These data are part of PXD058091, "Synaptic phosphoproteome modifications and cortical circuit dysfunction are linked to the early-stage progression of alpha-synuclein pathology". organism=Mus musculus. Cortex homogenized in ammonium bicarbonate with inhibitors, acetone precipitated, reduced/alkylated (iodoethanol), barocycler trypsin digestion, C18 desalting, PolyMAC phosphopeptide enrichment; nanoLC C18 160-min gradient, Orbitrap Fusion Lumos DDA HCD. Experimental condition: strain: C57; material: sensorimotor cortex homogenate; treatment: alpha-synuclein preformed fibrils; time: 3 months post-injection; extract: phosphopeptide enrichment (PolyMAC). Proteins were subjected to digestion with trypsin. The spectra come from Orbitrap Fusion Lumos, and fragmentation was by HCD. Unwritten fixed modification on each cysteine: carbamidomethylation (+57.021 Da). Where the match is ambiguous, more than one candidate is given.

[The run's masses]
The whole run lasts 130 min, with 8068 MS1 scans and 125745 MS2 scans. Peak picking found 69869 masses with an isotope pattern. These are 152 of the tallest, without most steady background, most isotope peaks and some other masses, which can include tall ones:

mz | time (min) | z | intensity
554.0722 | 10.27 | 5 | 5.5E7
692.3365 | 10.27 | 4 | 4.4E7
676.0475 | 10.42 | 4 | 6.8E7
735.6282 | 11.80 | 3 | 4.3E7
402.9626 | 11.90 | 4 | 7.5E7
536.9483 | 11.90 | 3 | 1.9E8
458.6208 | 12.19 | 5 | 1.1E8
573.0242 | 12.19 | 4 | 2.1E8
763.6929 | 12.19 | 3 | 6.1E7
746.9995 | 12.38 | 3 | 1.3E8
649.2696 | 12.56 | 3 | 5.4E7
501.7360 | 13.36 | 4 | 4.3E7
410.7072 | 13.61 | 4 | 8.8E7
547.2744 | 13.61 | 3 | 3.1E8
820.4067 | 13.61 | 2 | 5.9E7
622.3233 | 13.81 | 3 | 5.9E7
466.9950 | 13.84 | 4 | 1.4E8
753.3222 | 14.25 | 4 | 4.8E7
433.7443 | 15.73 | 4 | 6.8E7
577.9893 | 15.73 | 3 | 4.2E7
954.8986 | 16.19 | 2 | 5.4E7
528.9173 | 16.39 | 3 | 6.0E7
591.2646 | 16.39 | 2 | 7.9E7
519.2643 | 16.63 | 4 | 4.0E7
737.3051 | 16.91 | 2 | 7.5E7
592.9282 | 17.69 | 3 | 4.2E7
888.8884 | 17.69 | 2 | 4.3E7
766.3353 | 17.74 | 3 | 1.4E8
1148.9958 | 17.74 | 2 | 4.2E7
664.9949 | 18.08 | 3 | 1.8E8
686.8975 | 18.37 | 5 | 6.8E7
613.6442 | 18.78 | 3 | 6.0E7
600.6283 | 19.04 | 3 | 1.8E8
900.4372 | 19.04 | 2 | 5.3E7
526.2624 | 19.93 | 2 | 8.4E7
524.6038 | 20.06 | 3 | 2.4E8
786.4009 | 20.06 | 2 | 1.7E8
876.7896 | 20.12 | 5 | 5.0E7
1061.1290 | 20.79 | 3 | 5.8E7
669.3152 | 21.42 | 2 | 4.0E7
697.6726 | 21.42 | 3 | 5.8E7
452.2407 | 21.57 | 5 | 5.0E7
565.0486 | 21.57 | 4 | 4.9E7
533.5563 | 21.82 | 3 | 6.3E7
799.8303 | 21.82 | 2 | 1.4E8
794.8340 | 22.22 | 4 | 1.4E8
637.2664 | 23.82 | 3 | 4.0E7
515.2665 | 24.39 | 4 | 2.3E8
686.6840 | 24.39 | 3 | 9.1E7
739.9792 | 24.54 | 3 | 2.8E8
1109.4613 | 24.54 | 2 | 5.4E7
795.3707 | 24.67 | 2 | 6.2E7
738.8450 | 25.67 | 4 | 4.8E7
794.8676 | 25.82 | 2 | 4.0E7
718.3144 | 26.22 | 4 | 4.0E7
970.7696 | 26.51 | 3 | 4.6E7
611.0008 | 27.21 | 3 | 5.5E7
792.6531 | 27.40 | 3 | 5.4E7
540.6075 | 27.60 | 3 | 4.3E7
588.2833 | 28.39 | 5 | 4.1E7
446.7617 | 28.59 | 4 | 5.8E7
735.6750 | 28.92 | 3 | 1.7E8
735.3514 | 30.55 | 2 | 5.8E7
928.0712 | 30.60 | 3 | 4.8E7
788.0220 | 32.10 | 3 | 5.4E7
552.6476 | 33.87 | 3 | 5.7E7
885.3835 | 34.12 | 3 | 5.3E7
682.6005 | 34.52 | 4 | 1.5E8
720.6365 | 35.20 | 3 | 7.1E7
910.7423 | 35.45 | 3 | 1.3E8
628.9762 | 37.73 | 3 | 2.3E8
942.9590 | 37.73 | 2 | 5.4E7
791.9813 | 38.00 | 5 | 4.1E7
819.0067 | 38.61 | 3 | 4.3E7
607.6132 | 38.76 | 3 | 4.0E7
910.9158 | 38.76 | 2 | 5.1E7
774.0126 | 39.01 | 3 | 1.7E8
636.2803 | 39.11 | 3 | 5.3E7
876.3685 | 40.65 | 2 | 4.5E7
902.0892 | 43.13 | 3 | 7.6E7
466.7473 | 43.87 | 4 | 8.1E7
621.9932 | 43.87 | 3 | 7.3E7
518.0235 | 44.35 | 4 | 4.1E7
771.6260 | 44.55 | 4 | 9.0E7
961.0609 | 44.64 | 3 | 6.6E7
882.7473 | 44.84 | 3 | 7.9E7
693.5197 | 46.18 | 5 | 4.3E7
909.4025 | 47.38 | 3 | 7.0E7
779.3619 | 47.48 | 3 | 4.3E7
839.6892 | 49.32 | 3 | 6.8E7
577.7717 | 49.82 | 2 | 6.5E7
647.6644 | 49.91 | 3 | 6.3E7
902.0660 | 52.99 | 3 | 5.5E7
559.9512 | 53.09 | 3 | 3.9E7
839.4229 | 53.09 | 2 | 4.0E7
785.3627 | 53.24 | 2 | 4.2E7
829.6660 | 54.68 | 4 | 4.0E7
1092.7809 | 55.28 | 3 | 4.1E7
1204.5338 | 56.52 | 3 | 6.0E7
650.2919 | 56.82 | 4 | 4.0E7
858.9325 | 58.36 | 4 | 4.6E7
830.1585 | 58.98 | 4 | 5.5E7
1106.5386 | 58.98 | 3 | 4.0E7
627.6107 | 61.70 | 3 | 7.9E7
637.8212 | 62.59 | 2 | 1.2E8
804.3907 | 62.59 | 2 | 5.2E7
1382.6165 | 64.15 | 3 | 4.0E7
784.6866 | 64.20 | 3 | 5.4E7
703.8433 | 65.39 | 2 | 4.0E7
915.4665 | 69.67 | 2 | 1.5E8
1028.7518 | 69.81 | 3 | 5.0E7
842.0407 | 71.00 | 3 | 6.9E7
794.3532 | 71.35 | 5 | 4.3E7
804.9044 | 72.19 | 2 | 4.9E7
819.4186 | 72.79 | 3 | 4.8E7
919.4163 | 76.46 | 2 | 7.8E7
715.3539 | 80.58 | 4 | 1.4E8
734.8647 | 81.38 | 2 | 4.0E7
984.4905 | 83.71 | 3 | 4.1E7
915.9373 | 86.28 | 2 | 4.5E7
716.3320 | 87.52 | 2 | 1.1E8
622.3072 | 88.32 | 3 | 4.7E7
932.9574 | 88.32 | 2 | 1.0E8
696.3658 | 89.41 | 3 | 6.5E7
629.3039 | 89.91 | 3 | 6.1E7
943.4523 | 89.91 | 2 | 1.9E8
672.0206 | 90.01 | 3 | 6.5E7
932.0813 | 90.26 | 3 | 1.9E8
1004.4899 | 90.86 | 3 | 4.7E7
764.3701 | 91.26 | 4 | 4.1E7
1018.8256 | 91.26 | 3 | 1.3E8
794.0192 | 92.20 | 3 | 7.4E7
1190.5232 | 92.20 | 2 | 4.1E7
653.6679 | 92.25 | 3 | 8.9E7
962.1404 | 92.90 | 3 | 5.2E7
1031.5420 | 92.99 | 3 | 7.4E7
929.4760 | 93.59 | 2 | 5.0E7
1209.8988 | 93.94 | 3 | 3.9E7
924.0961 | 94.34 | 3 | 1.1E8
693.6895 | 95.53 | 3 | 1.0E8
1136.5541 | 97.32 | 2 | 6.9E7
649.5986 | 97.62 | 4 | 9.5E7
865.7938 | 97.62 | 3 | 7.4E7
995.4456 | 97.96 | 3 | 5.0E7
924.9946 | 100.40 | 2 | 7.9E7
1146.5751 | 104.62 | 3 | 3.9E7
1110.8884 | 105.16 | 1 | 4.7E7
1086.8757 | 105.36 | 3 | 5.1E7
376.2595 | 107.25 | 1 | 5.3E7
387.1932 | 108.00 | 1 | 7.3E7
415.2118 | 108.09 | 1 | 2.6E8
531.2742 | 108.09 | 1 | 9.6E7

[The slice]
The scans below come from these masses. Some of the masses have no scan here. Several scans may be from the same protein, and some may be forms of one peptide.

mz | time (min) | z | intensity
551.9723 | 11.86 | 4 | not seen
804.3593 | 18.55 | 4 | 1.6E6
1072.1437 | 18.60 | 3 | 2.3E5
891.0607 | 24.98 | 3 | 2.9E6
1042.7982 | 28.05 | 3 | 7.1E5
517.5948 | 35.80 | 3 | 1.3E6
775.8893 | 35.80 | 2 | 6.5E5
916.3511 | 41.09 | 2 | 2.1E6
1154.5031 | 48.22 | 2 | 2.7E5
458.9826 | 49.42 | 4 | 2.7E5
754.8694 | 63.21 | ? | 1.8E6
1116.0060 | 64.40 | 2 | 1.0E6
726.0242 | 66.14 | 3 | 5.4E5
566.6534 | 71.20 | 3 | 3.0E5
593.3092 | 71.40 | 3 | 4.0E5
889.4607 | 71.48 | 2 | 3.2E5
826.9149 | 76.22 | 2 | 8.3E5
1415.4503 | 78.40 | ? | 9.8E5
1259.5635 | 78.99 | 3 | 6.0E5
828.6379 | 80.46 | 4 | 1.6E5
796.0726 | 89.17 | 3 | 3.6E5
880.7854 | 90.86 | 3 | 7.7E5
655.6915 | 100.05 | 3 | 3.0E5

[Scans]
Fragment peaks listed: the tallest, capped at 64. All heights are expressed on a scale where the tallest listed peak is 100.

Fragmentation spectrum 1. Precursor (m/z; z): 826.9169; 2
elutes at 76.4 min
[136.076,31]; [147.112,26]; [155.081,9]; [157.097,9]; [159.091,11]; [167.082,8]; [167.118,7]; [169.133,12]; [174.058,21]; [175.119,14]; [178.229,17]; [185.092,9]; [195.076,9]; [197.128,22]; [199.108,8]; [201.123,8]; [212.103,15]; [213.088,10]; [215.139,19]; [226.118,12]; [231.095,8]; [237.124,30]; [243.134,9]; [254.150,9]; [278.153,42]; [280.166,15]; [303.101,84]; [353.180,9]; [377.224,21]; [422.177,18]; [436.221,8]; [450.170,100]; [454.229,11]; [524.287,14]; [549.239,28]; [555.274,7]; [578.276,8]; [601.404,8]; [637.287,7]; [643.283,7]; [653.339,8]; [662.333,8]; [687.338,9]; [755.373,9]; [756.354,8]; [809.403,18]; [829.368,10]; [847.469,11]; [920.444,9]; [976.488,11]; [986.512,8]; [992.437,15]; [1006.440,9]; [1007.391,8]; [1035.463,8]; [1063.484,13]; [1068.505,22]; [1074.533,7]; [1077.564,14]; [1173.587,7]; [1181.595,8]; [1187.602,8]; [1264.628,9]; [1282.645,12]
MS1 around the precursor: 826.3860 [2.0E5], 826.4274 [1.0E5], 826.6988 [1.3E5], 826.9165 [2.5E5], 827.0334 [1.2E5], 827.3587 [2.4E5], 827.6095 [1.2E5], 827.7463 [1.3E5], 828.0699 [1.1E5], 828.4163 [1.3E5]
Peak assignments:
ion	m/z
y1 +K	147.112
y6	662.333
y7 +F	809.403
y9 +MQ	1068.505
y10 +I	1181.595
y11 +T	1282.645
b2 +EI	243.134
y8-NH3	920.444
y11-H2O	1264.628
b3-H2O	353.180
b4-H2O	454.229
a2	215.139
Best hit: EIQTIMQFGDTEIK
How sure: high

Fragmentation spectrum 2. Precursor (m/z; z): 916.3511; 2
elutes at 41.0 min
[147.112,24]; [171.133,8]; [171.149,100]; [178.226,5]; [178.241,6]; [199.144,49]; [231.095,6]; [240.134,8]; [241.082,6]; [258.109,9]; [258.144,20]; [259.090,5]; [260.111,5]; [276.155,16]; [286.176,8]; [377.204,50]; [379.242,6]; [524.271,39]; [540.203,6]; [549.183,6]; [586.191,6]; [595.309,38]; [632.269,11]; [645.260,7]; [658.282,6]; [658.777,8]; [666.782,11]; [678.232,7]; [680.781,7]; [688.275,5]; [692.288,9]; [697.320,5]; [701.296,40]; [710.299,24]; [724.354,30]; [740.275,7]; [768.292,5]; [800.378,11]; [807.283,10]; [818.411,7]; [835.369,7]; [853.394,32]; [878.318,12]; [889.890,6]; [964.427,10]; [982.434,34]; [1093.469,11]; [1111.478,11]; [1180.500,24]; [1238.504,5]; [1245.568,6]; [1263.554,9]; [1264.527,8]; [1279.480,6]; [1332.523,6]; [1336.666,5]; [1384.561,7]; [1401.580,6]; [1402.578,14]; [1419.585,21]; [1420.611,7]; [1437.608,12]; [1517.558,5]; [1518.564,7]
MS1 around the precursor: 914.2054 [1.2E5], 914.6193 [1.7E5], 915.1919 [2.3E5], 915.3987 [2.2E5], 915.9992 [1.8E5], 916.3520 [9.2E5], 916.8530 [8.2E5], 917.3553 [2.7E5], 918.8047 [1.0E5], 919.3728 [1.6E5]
Peak assignments:
ion	m/z
y1 +K	147.112
y2 +E	276.155
y3 +T	377.204
y4 +F	524.271
y5 +A	595.309
y6 +E	724.354
y7 +E	853.394
y8 +E	982.434
y9 +E	1111.478
b2 +VV	199.144
b3 +S	286.176
y2-H2O	258.144
y8-H2O	964.427
y9-H2O	1093.469
y10-H3PO4	1180.500
y13-H3PO4 2+	768.292
a2	171.149
internal EE-H2O	241.082
internal EE	259.090
Best hit: VVSS[Phospho]TS[Phospho]EEEEAFTEK
How sure: medium
Alternatives: VVSST[Phospho]S[Phospho]EEEEAFTEK [very low]; VVSS[Phospho]T[Phospho]SEEEEAFTEK [very low]
These differ only in where the modification sits.

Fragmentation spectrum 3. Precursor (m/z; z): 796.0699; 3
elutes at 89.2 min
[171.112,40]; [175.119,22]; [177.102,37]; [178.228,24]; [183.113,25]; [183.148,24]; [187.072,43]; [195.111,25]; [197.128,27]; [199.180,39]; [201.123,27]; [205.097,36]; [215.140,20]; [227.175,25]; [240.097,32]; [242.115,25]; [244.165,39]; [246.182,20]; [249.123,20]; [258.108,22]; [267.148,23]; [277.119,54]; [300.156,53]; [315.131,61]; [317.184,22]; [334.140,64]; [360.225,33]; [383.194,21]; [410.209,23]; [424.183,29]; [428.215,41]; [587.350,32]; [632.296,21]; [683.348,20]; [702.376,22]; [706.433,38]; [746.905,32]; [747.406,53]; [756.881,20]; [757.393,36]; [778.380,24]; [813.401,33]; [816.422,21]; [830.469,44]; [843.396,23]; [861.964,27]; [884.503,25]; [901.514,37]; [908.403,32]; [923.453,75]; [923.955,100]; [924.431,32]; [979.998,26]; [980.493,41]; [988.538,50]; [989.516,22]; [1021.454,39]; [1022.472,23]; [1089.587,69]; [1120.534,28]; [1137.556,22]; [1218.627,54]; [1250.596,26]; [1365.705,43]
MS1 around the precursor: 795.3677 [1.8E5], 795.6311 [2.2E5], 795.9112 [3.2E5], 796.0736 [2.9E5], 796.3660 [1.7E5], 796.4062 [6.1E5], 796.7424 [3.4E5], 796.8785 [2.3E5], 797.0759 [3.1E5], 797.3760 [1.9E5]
Peak assignments:
ion	m/z
y2 +VK	246.182
y3 +N	360.225
y5 +NI	587.350
y6 +D	702.376
y7 +K	830.469
y8 +A	901.514
y9 +S	988.538
y10 +T	1089.587
y11 +E	1218.627
y12 +F	1365.705
y12 2+	683.348
y13 2+ +F	756.881
y16 2+ +GFE	923.453
y17 2+ +L	979.998
b2 +LG	171.112
b3 +E	300.156
b4 +Q	428.215
b20 2+	1120.534
b4-H2O	410.209
internal GEQ	315.131
internal GFE	334.140
internal FEF	424.183
y16 2+ isotope	923.955
y17 2+ isotope	980.493
Best hit: LGEQLGFEFFETSAKDNINVK
How sure: high

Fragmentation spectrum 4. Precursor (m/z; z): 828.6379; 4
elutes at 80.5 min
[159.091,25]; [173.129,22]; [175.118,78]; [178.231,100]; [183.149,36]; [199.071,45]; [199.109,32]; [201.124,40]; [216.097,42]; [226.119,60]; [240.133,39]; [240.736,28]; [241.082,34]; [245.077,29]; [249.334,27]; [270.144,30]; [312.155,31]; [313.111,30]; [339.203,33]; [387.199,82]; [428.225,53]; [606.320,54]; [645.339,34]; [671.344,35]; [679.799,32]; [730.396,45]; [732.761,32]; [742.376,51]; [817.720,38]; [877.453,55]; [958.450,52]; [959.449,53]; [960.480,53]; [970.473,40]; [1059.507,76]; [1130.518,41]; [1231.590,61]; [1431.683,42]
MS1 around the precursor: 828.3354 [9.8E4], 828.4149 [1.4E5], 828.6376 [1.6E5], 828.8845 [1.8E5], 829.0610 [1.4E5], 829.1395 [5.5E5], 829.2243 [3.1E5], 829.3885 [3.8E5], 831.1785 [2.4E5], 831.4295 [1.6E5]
Peak assignments:
ion	m/z
y1 +R	175.118
y3 +PD	387.199
y6 +ANV	671.344
y7 +A	742.376
y9 +SE	958.450
y10 +T	1059.507
y11 +A	1130.518
y12 +T	1231.590
y14 +SL	1431.683
internal VPD	312.155
y9 isotope	959.449
Best hit: SSDASSESVQTVSQMEVQSLTATSEAANVPDR
How sure: fairly high

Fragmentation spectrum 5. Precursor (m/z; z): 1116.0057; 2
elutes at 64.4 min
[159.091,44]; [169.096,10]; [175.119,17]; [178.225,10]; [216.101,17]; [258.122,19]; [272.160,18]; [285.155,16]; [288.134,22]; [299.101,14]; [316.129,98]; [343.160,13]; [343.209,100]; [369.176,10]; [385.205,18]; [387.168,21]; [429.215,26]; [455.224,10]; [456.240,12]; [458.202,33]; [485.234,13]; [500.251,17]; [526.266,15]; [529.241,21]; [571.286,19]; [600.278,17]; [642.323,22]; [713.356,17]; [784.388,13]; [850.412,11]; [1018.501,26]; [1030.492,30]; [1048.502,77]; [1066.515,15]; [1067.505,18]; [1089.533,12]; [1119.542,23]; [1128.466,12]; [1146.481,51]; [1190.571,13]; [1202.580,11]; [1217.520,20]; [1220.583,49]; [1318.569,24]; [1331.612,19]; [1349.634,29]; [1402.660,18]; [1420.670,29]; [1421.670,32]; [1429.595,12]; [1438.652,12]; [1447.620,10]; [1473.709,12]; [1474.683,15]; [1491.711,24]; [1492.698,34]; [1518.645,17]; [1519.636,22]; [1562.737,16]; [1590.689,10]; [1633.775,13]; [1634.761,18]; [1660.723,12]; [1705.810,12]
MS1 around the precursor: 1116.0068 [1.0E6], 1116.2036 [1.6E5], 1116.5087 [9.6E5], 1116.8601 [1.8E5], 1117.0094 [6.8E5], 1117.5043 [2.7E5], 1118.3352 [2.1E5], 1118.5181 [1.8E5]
Peak assignments:
ion	m/z
y1 +R	175.119
y3 +PA	343.209
y10	1146.481
y11 +A	1217.520
y12 +T	1318.569
y13 +E	1447.620
y14 +A	1518.645
y16 +AA	1660.723
b2 +WE	316.129
b3 +I	429.215
b4 +A	500.251
b5 +A	571.286
b6 +A	642.323
b7 +A	713.356
b16	1634.761
y8-H3PO4	850.412
y10-H3PO4	1048.502
y10-H2O	1128.466
y11-H3PO4	1119.542
y12-H3PO4	1220.583
y13-H3PO4	1349.634
y13-H2O	1429.595
y14-H3PO4	1420.670
y15-H3PO4	1491.711
y16-H3PO4	1562.737
y17-H3PO4	1633.775
b11-H2O	1067.505
a2	288.134
internal AP	169.096
internal AAAA	285.155
internal AAAE	343.160
internal EIAA	385.205
immonium W	159.091
y14-H3PO4 isotope	1421.670
y14 isotope	1519.636
Best hit: WEIAAAAAETAPTSTYSS[Phospho]PAR
How sure: fairly high
Alternatives: WEIAAAAAETAPTSTYS[Phospho]SPAR [very low]
These differ only in where the modification sits.

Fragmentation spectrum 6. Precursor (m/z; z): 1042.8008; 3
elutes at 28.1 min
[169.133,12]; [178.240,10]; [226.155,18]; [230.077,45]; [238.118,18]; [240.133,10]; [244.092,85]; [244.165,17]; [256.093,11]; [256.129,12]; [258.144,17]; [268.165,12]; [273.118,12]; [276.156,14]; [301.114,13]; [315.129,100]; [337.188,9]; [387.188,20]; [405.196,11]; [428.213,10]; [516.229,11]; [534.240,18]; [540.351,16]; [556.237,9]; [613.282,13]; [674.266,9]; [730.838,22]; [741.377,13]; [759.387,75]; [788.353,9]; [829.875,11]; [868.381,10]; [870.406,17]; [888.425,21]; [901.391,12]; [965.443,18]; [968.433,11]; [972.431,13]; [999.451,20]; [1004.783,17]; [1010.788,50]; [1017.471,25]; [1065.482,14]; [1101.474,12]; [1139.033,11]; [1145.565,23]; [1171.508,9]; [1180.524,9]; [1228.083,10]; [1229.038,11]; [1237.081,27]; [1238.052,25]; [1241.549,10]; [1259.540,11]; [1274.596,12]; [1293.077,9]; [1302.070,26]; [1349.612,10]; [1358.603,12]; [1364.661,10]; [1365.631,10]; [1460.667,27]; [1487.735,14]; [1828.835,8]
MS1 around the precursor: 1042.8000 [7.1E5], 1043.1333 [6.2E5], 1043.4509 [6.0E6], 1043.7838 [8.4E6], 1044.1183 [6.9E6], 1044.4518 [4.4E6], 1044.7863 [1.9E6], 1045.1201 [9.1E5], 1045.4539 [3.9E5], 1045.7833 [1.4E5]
Peak assignments:
ion	m/z
y2 +PK	244.165
y5 +PAK	540.351
y29 3+	1004.783
b3 +GGD	230.077
b4 +A	301.114
b7 +PSA	556.237
y2-H2O	226.155
y14-H2O	1487.735
y22-H3PO4 2+	1139.033
y23-NH3 2+	1229.038
y24-H3PO4 2+	1237.081
y27-H3PO4 2+	1364.661
a4	273.118
Best hit: GGDAPSAPVAADDS[Phospho]SKN[Deamidated]GCQLEGPHSPAKPK
How sure: low
Alternatives: GGDAPSAPVAADDSSKNGCQLEGPHS[Phospho]PAKPK with an M+1 precursor [very low]

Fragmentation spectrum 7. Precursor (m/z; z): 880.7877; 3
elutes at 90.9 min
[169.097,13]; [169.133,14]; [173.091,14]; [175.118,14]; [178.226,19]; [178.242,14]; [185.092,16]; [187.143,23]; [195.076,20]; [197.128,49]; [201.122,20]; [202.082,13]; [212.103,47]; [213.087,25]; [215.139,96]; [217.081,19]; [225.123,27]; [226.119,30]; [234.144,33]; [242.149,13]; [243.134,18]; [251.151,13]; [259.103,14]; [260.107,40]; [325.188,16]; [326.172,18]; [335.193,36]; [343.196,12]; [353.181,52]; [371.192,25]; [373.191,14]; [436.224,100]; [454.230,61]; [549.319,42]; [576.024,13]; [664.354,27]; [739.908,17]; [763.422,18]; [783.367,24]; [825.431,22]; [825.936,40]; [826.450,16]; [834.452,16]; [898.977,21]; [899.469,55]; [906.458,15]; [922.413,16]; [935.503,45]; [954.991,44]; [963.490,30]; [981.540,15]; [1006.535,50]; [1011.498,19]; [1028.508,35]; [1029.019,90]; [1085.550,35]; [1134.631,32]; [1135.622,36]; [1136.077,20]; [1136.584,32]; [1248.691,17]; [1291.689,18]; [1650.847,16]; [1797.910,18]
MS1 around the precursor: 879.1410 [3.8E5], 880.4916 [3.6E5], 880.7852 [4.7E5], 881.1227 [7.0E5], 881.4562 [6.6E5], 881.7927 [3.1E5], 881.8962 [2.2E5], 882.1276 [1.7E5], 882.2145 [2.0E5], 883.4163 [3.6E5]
Peak assignments:
ion	m/z
y2 +SK	234.144
y3 +T	335.193
y5 +IT	549.319
y6 +D	664.354
y7 +V	763.422
y8 +A	834.452
y9 +T	935.503
y10 +A	1006.535
y11 +K	1134.631
y16 2+	825.431
y17 2+ +F	898.977
y19 2+ +MQ	1028.508
b2 +EI	243.134
b3 +Q	371.192
b2-H2O	225.123
b3-H2O	353.181
b4-H2O	454.230
a2	215.139
a3	343.196
internal IMQ	373.191
y16 2+ isotope	825.936
Best hit: EIQTIMQFGDTEIKATAVDITTSK
How sure: high

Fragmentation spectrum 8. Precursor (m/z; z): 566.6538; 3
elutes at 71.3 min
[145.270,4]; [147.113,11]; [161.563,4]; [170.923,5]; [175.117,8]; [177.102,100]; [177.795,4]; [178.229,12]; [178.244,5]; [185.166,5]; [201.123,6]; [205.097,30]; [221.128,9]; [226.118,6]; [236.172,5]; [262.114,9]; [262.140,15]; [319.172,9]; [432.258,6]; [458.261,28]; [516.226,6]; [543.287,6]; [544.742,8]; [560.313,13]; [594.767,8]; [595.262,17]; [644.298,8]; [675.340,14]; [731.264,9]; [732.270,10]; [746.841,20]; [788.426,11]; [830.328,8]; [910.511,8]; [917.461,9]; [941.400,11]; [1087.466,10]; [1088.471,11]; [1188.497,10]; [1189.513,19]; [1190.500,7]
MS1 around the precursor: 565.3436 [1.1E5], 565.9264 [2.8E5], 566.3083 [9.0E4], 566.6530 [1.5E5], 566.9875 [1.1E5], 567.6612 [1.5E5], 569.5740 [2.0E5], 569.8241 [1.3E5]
Peak assignments:
ion	m/z
y1 +R	175.117
y3 +SG	319.172
y4 +L	432.258
y5 +Q	560.313
y6 +D	675.340
y7 +L	788.426
y8 +E	917.461
b4	458.261
b8	910.511
y5-NH3	543.287
Best hit: IKESLPIELDQLSGR
How sure: high

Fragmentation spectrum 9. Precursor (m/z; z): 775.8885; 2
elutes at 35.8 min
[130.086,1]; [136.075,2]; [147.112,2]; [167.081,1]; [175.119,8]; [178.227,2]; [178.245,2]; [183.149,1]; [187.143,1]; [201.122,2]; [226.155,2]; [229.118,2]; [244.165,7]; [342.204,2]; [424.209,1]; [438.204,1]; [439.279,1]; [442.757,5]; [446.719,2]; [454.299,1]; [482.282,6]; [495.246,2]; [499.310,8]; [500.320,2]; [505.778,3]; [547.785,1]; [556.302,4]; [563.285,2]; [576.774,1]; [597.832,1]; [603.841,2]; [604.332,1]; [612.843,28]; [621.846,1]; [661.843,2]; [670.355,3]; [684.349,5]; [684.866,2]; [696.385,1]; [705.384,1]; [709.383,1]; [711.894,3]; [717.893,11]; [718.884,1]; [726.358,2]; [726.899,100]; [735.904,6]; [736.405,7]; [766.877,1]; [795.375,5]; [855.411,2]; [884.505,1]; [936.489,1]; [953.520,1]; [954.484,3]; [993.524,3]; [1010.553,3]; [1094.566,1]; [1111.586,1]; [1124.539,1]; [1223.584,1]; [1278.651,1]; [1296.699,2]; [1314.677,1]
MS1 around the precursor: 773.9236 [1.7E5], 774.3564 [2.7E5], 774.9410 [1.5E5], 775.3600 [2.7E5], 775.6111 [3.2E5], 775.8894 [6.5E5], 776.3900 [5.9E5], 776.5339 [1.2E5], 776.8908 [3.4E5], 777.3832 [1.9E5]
Peak assignments:
ion	m/z
y1 +R	175.119
y4 +PAR	499.310
y9	884.505
y9 2+	442.757
b2 +LD	229.118
b3 +L	342.204
y4-NH3	482.282
y10-H3PO4	953.520
y11-H3PO4	1010.553
y11-H3PO4 2+	505.778
y12-H3PO4	1111.586
y12-H3PO4 2+	556.302
y13-H3PO4 2+	612.843
y14-H3PO4 2+	670.355
b10-H3PO4	855.411
b11-H3PO4	954.484
a2	201.122
precursor-H3PO4 2+	726.899
precursor-H2O 2+	766.877
Best hit: LDLTGS[Phospho]GGTAVPARR
How sure: high

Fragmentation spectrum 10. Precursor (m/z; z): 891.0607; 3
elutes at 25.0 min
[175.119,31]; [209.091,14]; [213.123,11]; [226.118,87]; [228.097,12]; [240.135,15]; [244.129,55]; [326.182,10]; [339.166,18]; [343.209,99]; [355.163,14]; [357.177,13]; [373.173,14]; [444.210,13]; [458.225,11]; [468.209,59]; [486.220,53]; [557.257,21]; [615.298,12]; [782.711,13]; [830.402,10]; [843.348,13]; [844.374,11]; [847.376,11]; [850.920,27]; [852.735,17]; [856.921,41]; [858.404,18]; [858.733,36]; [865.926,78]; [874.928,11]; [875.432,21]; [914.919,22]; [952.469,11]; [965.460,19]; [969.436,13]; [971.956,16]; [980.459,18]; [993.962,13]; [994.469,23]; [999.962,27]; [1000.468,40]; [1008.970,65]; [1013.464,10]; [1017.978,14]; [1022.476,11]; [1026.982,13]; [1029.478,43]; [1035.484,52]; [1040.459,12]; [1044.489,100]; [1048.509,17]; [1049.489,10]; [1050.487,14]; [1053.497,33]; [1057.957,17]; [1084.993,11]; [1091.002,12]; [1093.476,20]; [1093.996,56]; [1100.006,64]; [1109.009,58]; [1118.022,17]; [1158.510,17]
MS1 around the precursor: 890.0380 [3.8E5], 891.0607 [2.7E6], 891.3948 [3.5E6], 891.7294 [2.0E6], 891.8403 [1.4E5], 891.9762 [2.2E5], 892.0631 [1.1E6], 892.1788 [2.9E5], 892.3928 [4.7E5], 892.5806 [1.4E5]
Peak assignments:
ion	m/z
y1 +R	175.119
y3 +PA	343.209
y17 2+	914.919
y21 2+	1057.957
y22 2+ +A	1093.476
b3 +[Acetyl]-ADK	357.177
b4 +E	486.220
b5 +A	557.257
b9	843.348
y3-NH3	326.182
y10-H3PO4	1048.509
y16-H3PO4 2+	830.402
y17-H3PO4 2+	865.926
y20-H3PO4 2+	980.459
y21-H3PO4 2+	1008.970
y22-H3PO4 2+	1044.489
y23-H3PO4 2+	1109.009
b3-H2O	339.166
b4-H2O	468.209
a4	458.225
precursor-H3PO4 3+	858.404
internal AGP	226.118
internal DK	244.129
internal DKE-H2O	355.163
internal DKE	373.173
internal DKEA	444.210
precursor-H3PO4 3+ isotope	858.733
Best hit: [Acetyl]-ADKEAGGGDAGPRETAPTSTYSS[Phospho]PAR
How sure: low
Alternatives: [Acetyl]-ADKEAGGGDAGPRETAPTSTYS[Phospho]SPAR [very low]; [Acetyl]-ADKEAGGGDAGPRETAPTS[Phospho]TYSSPAR [very low]; [Acetyl]-ADKEAGGGDAGPRET[Phospho]APTSTYSSPAR [very low]
These differ only in where the modification sits.

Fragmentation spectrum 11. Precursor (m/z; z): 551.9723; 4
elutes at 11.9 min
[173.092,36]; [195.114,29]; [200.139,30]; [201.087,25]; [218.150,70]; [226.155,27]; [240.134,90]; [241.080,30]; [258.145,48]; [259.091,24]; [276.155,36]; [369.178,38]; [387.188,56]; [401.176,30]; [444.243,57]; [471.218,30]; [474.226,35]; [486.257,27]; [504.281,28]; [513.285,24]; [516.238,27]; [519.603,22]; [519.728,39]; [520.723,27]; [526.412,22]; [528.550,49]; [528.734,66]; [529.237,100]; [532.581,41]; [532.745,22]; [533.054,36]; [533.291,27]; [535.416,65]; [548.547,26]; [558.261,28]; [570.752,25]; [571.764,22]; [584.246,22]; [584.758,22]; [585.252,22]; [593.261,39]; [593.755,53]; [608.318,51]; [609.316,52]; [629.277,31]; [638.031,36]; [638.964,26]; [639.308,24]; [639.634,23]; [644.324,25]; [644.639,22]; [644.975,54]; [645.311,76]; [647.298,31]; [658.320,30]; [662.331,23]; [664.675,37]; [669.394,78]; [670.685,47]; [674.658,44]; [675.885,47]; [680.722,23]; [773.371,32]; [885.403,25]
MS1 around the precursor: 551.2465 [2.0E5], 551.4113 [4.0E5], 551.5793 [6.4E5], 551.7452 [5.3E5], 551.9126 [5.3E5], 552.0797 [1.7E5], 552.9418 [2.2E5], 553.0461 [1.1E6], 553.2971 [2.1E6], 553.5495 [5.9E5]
Peak assignments:
ion	m/z
y2 +AK	218.150
y7	647.298
y10 2+ +DGK	474.226
y2-H2O	200.139
y4-NH3	387.188
y6-H2O	558.261
y7-H2O	629.277
Best hit: KGTGDCS[Phospho]DEEVDGKADGADAK
How sure: low
Alternatives: KGT[Phospho]GDCSDEEVDGKADGADAK [very low]
These differ only in where the modification sits.

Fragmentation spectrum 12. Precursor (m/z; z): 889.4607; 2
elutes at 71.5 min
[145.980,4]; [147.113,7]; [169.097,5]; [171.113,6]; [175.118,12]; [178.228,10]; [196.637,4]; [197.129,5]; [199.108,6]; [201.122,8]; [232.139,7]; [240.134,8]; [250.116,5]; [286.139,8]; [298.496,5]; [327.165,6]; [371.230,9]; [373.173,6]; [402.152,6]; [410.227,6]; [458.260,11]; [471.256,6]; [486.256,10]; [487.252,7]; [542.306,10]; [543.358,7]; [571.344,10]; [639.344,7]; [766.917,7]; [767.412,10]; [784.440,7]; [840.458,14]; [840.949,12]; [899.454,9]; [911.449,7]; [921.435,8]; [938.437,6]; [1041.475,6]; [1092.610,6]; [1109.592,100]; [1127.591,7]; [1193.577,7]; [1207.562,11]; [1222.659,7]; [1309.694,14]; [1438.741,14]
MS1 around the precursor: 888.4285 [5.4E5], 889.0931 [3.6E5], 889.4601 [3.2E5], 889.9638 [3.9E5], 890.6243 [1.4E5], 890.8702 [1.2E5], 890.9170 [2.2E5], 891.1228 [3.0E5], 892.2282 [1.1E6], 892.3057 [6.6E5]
Peak assignments:
ion	m/z
y1 +R	175.118
y2 +G	232.139
y10	1207.562
b3 +IKE	371.230
b4 +S	458.260
b5 +L	571.344
y5-H3PO4	542.306
y8-H3PO4	899.454
y10-H3PO4	1109.592
y12-H3PO4	1309.694
y13-H3PO4	1438.741
internal SL	201.122
Best hit: IKESLPIELDQLS[Phospho]GR
How sure: high

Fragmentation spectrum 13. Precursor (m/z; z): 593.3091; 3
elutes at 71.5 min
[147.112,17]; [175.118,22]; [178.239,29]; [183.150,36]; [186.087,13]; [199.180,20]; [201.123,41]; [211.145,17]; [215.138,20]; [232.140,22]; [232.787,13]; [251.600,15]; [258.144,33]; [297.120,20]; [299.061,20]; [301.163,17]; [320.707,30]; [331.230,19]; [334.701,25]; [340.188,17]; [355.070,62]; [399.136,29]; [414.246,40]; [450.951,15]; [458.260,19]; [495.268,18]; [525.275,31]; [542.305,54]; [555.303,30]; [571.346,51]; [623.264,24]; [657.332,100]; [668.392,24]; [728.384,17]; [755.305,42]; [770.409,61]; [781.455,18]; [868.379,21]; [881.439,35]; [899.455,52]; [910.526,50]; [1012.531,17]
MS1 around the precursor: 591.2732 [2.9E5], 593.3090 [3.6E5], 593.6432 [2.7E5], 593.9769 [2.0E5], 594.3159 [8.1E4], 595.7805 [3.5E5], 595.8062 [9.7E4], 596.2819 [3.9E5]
Same neutral mass as scan 12, in a different charge state and at about the same time. The peaks in common include scan 12's b4, b5, y1 and y2.
Peak assignments:
ion	m/z
y1 +R	175.118
y2 +G	232.140
y3 +S[Phospho]	399.136
y6 +DQL	755.305
y7 +L	868.379
b4	458.260
b5 +L	571.346
b6 +P	668.392
b6 2+	334.701
b8 +IE	910.526
y3-H3PO4	301.163
y4-H3PO4	414.246
y5-H3PO4	542.305
y5-NH3	623.264
y6-H3PO4	657.332
y7-H3PO4	770.409
y8-H3PO4	899.455
y9-H3PO4	1012.531
y10-H3PO4 2+	555.303
internal LP-CO	183.150
internal SL	201.123
internal LP	211.145
internal KE	258.144
internal PIE	340.188
Best hit: IKESLPIELDQLS[Phospho]GR
How sure: high

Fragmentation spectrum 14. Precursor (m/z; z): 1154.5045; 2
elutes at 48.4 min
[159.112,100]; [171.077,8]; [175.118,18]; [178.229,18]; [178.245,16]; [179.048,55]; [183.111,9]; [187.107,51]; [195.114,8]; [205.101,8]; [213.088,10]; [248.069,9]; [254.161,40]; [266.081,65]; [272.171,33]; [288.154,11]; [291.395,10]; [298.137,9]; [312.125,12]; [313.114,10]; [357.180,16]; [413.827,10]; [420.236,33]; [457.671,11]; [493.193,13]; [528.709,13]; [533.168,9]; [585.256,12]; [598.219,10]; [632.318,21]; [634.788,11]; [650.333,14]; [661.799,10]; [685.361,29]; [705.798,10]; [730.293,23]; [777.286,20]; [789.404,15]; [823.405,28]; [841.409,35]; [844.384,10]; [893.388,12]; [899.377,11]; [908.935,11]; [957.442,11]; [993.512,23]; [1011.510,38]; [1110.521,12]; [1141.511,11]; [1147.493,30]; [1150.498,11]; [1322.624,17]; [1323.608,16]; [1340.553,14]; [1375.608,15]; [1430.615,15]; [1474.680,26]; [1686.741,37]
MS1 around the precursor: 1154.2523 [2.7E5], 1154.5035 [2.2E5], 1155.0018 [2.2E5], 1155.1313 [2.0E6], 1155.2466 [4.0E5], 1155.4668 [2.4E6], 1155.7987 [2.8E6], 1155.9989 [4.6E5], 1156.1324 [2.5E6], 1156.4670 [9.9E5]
Peak assignments: no ion series assigned
Best hit: not identified

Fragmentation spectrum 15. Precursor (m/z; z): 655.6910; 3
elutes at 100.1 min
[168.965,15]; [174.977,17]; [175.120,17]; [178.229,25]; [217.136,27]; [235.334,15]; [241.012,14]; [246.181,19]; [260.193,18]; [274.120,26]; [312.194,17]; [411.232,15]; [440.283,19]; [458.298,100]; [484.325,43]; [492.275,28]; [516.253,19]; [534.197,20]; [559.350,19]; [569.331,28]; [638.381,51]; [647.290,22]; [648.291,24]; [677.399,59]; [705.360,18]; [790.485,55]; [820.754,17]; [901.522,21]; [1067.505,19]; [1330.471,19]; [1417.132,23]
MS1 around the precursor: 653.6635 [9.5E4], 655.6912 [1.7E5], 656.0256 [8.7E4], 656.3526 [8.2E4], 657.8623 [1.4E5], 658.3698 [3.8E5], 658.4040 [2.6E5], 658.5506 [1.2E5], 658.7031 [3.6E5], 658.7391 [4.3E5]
Peak assignments:
ion	m/z
y2 +VK	246.181
y6	677.399
y7 +I	790.485
b5	647.290
y8-NH3	901.522
a2	217.136
internal CEIL	516.253
Best hit: IMCEILSSLQIGNFLVK
How sure: fairly high

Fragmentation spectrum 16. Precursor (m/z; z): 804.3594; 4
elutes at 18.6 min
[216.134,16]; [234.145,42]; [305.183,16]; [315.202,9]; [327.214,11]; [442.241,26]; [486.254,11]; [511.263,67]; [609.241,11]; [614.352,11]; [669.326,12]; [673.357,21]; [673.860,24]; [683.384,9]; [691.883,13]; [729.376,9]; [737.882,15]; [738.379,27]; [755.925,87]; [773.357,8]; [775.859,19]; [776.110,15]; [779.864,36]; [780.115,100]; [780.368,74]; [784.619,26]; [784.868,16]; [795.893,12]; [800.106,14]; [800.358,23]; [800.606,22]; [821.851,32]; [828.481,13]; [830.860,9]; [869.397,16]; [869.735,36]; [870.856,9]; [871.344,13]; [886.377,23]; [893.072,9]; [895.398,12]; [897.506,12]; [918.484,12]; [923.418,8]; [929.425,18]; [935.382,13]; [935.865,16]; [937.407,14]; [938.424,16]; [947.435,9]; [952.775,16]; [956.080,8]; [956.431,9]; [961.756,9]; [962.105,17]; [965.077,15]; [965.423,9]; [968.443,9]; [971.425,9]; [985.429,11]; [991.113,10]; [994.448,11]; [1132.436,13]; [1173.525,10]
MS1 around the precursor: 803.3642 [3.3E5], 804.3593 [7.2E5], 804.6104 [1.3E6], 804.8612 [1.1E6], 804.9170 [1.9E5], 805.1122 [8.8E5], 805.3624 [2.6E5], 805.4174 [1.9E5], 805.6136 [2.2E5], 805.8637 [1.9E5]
Peak assignments:
ion	m/z
y2 +SK	234.145
y3 +A	305.183
y9	918.484
y13 2+	673.357
y14 2+ +E	737.882
y24 3+	869.397
b3 +GLR	327.214
b4 +D	442.241
b5 +S[Phospho]	609.241
y2-H2O	216.134
y14-NH3 2+	729.376
b5-H3PO4	511.263
b15-H3PO4 2+	821.851
b16-H3PO4 2+	886.377
precursor-H3PO4 4+	779.864
precursor-NH3 4+	800.106
y13 2+ isotope	673.860
y14 2+ isotope	738.379
precursor-H3PO4 4+ isotope	780.115
precursor-H3PO4 4+ 2nd isotope	780.368
precursor-NH3 4+ isotope	800.358
precursor-NH3 4+ 2nd isotope	800.606
y24 3+ isotope	869.735
Best hit: GLRDS[Phospho]PSSSEDREEDEPSSRPVTSQTASK
How sure: fairly high

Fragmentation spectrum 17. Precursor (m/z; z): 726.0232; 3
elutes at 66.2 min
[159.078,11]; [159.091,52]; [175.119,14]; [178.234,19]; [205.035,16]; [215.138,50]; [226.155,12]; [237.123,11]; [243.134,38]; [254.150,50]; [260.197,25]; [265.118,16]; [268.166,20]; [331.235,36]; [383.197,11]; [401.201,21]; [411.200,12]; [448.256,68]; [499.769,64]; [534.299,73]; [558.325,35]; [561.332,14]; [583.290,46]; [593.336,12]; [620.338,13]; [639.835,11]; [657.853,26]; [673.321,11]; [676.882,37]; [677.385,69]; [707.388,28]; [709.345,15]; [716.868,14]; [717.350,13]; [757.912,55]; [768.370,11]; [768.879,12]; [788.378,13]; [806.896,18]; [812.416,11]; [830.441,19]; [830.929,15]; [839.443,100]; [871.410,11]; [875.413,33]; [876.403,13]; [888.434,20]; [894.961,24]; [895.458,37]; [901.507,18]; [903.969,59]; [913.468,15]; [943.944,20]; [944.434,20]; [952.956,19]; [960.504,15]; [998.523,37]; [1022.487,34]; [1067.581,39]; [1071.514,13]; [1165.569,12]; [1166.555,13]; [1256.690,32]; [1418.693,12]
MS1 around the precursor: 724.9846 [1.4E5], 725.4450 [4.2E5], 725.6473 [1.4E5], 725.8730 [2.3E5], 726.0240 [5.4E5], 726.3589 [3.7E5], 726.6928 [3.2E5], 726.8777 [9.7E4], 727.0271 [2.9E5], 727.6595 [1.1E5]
Peak assignments:
ion	m/z
y2 +LK	260.197
y3 +A	331.235
y14 2+	806.896
y15 2+ +Y	888.434
y16 2+ +E	952.956
b2 +GT	159.078
b4 +IE	401.201
y9-H2O	1022.487
y11-H3PO4 2+	593.336
y12-H3PO4 2+	657.853
y13-H3PO4 2+	707.388
y14-H3PO4 2+	757.912
y15-H3PO4 2+	839.443
y16-H3PO4 2+	903.969
y16-H2O 2+	943.944
y16-NH3 2+	944.434
y17-H3PO4 2+	960.504
b3-H2O	254.150
b4-H2O	383.197
b8-H2O	875.413
b13-H3PO4 2+	717.350
Best hit: GTIEYTVESRDS[Phospho]LNSIALK
How sure: low
Alternatives: GTIEYTVESRDSLNS[Phospho]IALK [very low]; GTIEYTVES[Phospho]RDSLNSIALK [very low]
These differ only in where the modification sits.

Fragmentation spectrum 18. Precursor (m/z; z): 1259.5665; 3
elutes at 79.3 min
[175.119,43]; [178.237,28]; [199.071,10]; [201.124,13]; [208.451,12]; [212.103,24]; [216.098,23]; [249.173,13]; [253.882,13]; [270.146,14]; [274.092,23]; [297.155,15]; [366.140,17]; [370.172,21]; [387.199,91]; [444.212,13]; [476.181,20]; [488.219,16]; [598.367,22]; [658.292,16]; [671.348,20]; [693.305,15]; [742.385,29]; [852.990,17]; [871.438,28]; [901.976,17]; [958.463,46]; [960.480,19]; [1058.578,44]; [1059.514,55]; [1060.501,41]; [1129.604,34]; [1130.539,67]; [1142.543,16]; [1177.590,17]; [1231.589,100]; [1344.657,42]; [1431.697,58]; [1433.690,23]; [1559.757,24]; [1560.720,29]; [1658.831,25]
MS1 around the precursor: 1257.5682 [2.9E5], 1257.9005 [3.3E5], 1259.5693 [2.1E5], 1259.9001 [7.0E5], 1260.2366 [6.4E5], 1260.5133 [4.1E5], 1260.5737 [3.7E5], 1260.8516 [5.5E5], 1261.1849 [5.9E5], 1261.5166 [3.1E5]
Peak assignments:
ion	m/z
y1 +R	175.119
y3 +PD	387.199
y6 +ANV	671.348
y7 +A	742.385
y8 +E	871.438
y9 +S	958.463
y10 +T	1059.514
y11 +A	1130.539
y12 +T	1231.589
y13 +L	1344.657
y14 +S	1431.697
y15 +Q	1559.757
y16 +V	1658.831
y3-NH3	370.172
y30-NH3 2+	1560.720
internal TV	201.124
internal SQ	216.098
internal SQME	476.181
internal QMEV	488.219
Best hit: QEKS[Phospho]SDASSESVQTVSQMEVQSLTATSEAANVPDR
How sure: very low
Alternatives: QEKSS[Phospho]DASSESVQTVSQMEVQSLTATSEAANVPDR [very low]; QEKSSDAS[Phospho]SESVQTVSQMEVQSLTATSEAANVPDR [very low]; QEKSSDASSES[Phospho]VQTVSQMEVQSLTATSEAANVPDR [very low]
These differ only in where the modification sits.

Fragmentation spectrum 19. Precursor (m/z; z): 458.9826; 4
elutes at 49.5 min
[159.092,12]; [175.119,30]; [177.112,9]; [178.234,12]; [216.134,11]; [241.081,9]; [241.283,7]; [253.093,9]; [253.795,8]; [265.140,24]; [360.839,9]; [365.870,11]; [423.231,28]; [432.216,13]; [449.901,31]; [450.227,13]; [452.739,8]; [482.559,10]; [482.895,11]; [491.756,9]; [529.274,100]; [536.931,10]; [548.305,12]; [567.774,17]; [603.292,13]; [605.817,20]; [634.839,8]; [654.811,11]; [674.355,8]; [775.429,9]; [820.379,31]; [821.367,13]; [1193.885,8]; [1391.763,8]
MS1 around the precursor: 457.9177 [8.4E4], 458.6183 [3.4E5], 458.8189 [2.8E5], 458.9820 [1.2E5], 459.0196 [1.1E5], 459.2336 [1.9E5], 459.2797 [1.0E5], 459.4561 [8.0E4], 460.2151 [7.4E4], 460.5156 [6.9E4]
Peak assignments:
ion	m/z
y1 +R	175.119
y3 +QE	432.216
y4 +P	529.274
y4 2+	265.140
b8 2+	567.774
b9 2+ +A	603.292
a2	216.134
immonium W	159.092
Best hit: DKKHEYWFAVPQER
How sure: fairly high

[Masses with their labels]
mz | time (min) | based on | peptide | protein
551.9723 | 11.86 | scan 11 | KGTGDCS[Phospho]DEEVDGKADGADAK (only a guess) | Myh9, if the peptide is right
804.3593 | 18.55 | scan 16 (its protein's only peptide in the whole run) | GLRDS[Phospho]PSSSEDREEDEPSSRPVTSQTASK | Tor1aip1 (rests on one peptide)
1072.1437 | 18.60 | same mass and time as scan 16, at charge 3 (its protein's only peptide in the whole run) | GLRDS[Phospho]PSSSEDREEDEPSSRPVTSQTASK | Tor1aip1 (rests on one peptide)
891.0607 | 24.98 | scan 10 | [Acetyl]-ADKEAGGGDAGPRETAPTSTYSS[Phospho]PAR (only a guess) | Hspa12a, if the peptide is right
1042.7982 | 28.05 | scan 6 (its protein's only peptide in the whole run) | GGDAPSAPVAADDS[Phospho]SKN[Deamidated]GCQLEGPHSPAKPK (uncertain) | Tspyl4, if the peptide is right (rests on one peptide)
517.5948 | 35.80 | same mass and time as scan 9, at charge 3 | LDLTGS[Phospho]GGTAVPARR | Hspa12a
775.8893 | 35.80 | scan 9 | LDLTGS[Phospho]GGTAVPARR | Hspa12a
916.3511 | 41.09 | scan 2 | VVSS[Phospho]TS[Phospho]EEEEAFTEK (site uncertain) | Oxr1
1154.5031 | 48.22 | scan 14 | not assigned | -
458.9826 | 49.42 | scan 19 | DKKHEYWFAVPQER | Oxr1
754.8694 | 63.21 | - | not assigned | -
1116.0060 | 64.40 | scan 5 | WEIAAAAAETAPTSTYSS[Phospho]PAR (site uncertain) | a variant or close relative of Hspa12a
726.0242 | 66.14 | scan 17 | GTIEYTVESRDS[Phospho]LNSIALK (site uncertain) | Oxr1
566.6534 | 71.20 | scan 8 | IKESLPIELDQLSGR | Oxr1
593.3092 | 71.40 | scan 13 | IKESLPIELDQLS[Phospho]GR | Oxr1
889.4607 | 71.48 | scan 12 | IKESLPIELDQLS[Phospho]GR | Oxr1
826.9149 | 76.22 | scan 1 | EIQTIMQFGDTEIK | Hspa12a
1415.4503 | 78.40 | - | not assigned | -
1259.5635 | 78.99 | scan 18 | QEKS[Phospho]SDASSESVQTVSQMEVQSLTATSEAANVPDR (only a guess) | Oxr1, if the peptide is right
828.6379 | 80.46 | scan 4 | SSDASSESVQTVSQMEVQSLTATSEAANVPDR | Oxr1
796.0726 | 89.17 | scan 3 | LGEQLGFEFFETSAKDNINVK | Rab3c
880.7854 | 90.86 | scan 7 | EIQTIMQFGDTEIKATAVDITTSK | Hspa12a
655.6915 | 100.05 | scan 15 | IMCEILSSLQIGNFLVK | Hars1

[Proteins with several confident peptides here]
- Scans 1, 5, 7 and 9: 4 peptides of Heat shock 70 kDa protein 12A (Hspa12a, Q8K0U4) or of its close relatives. Scan 10 may belong here too.
- Scans 2, 4, 8, 12, 13, 17 and 19: 5 peptides of Oxidation resistance protein 1 (Oxr1, Q4KMM3). These scans cover residues 96-114, 199-213, 282-296, 362-393 and 578-591 of its 866 residues. Scan 18 may belong here too.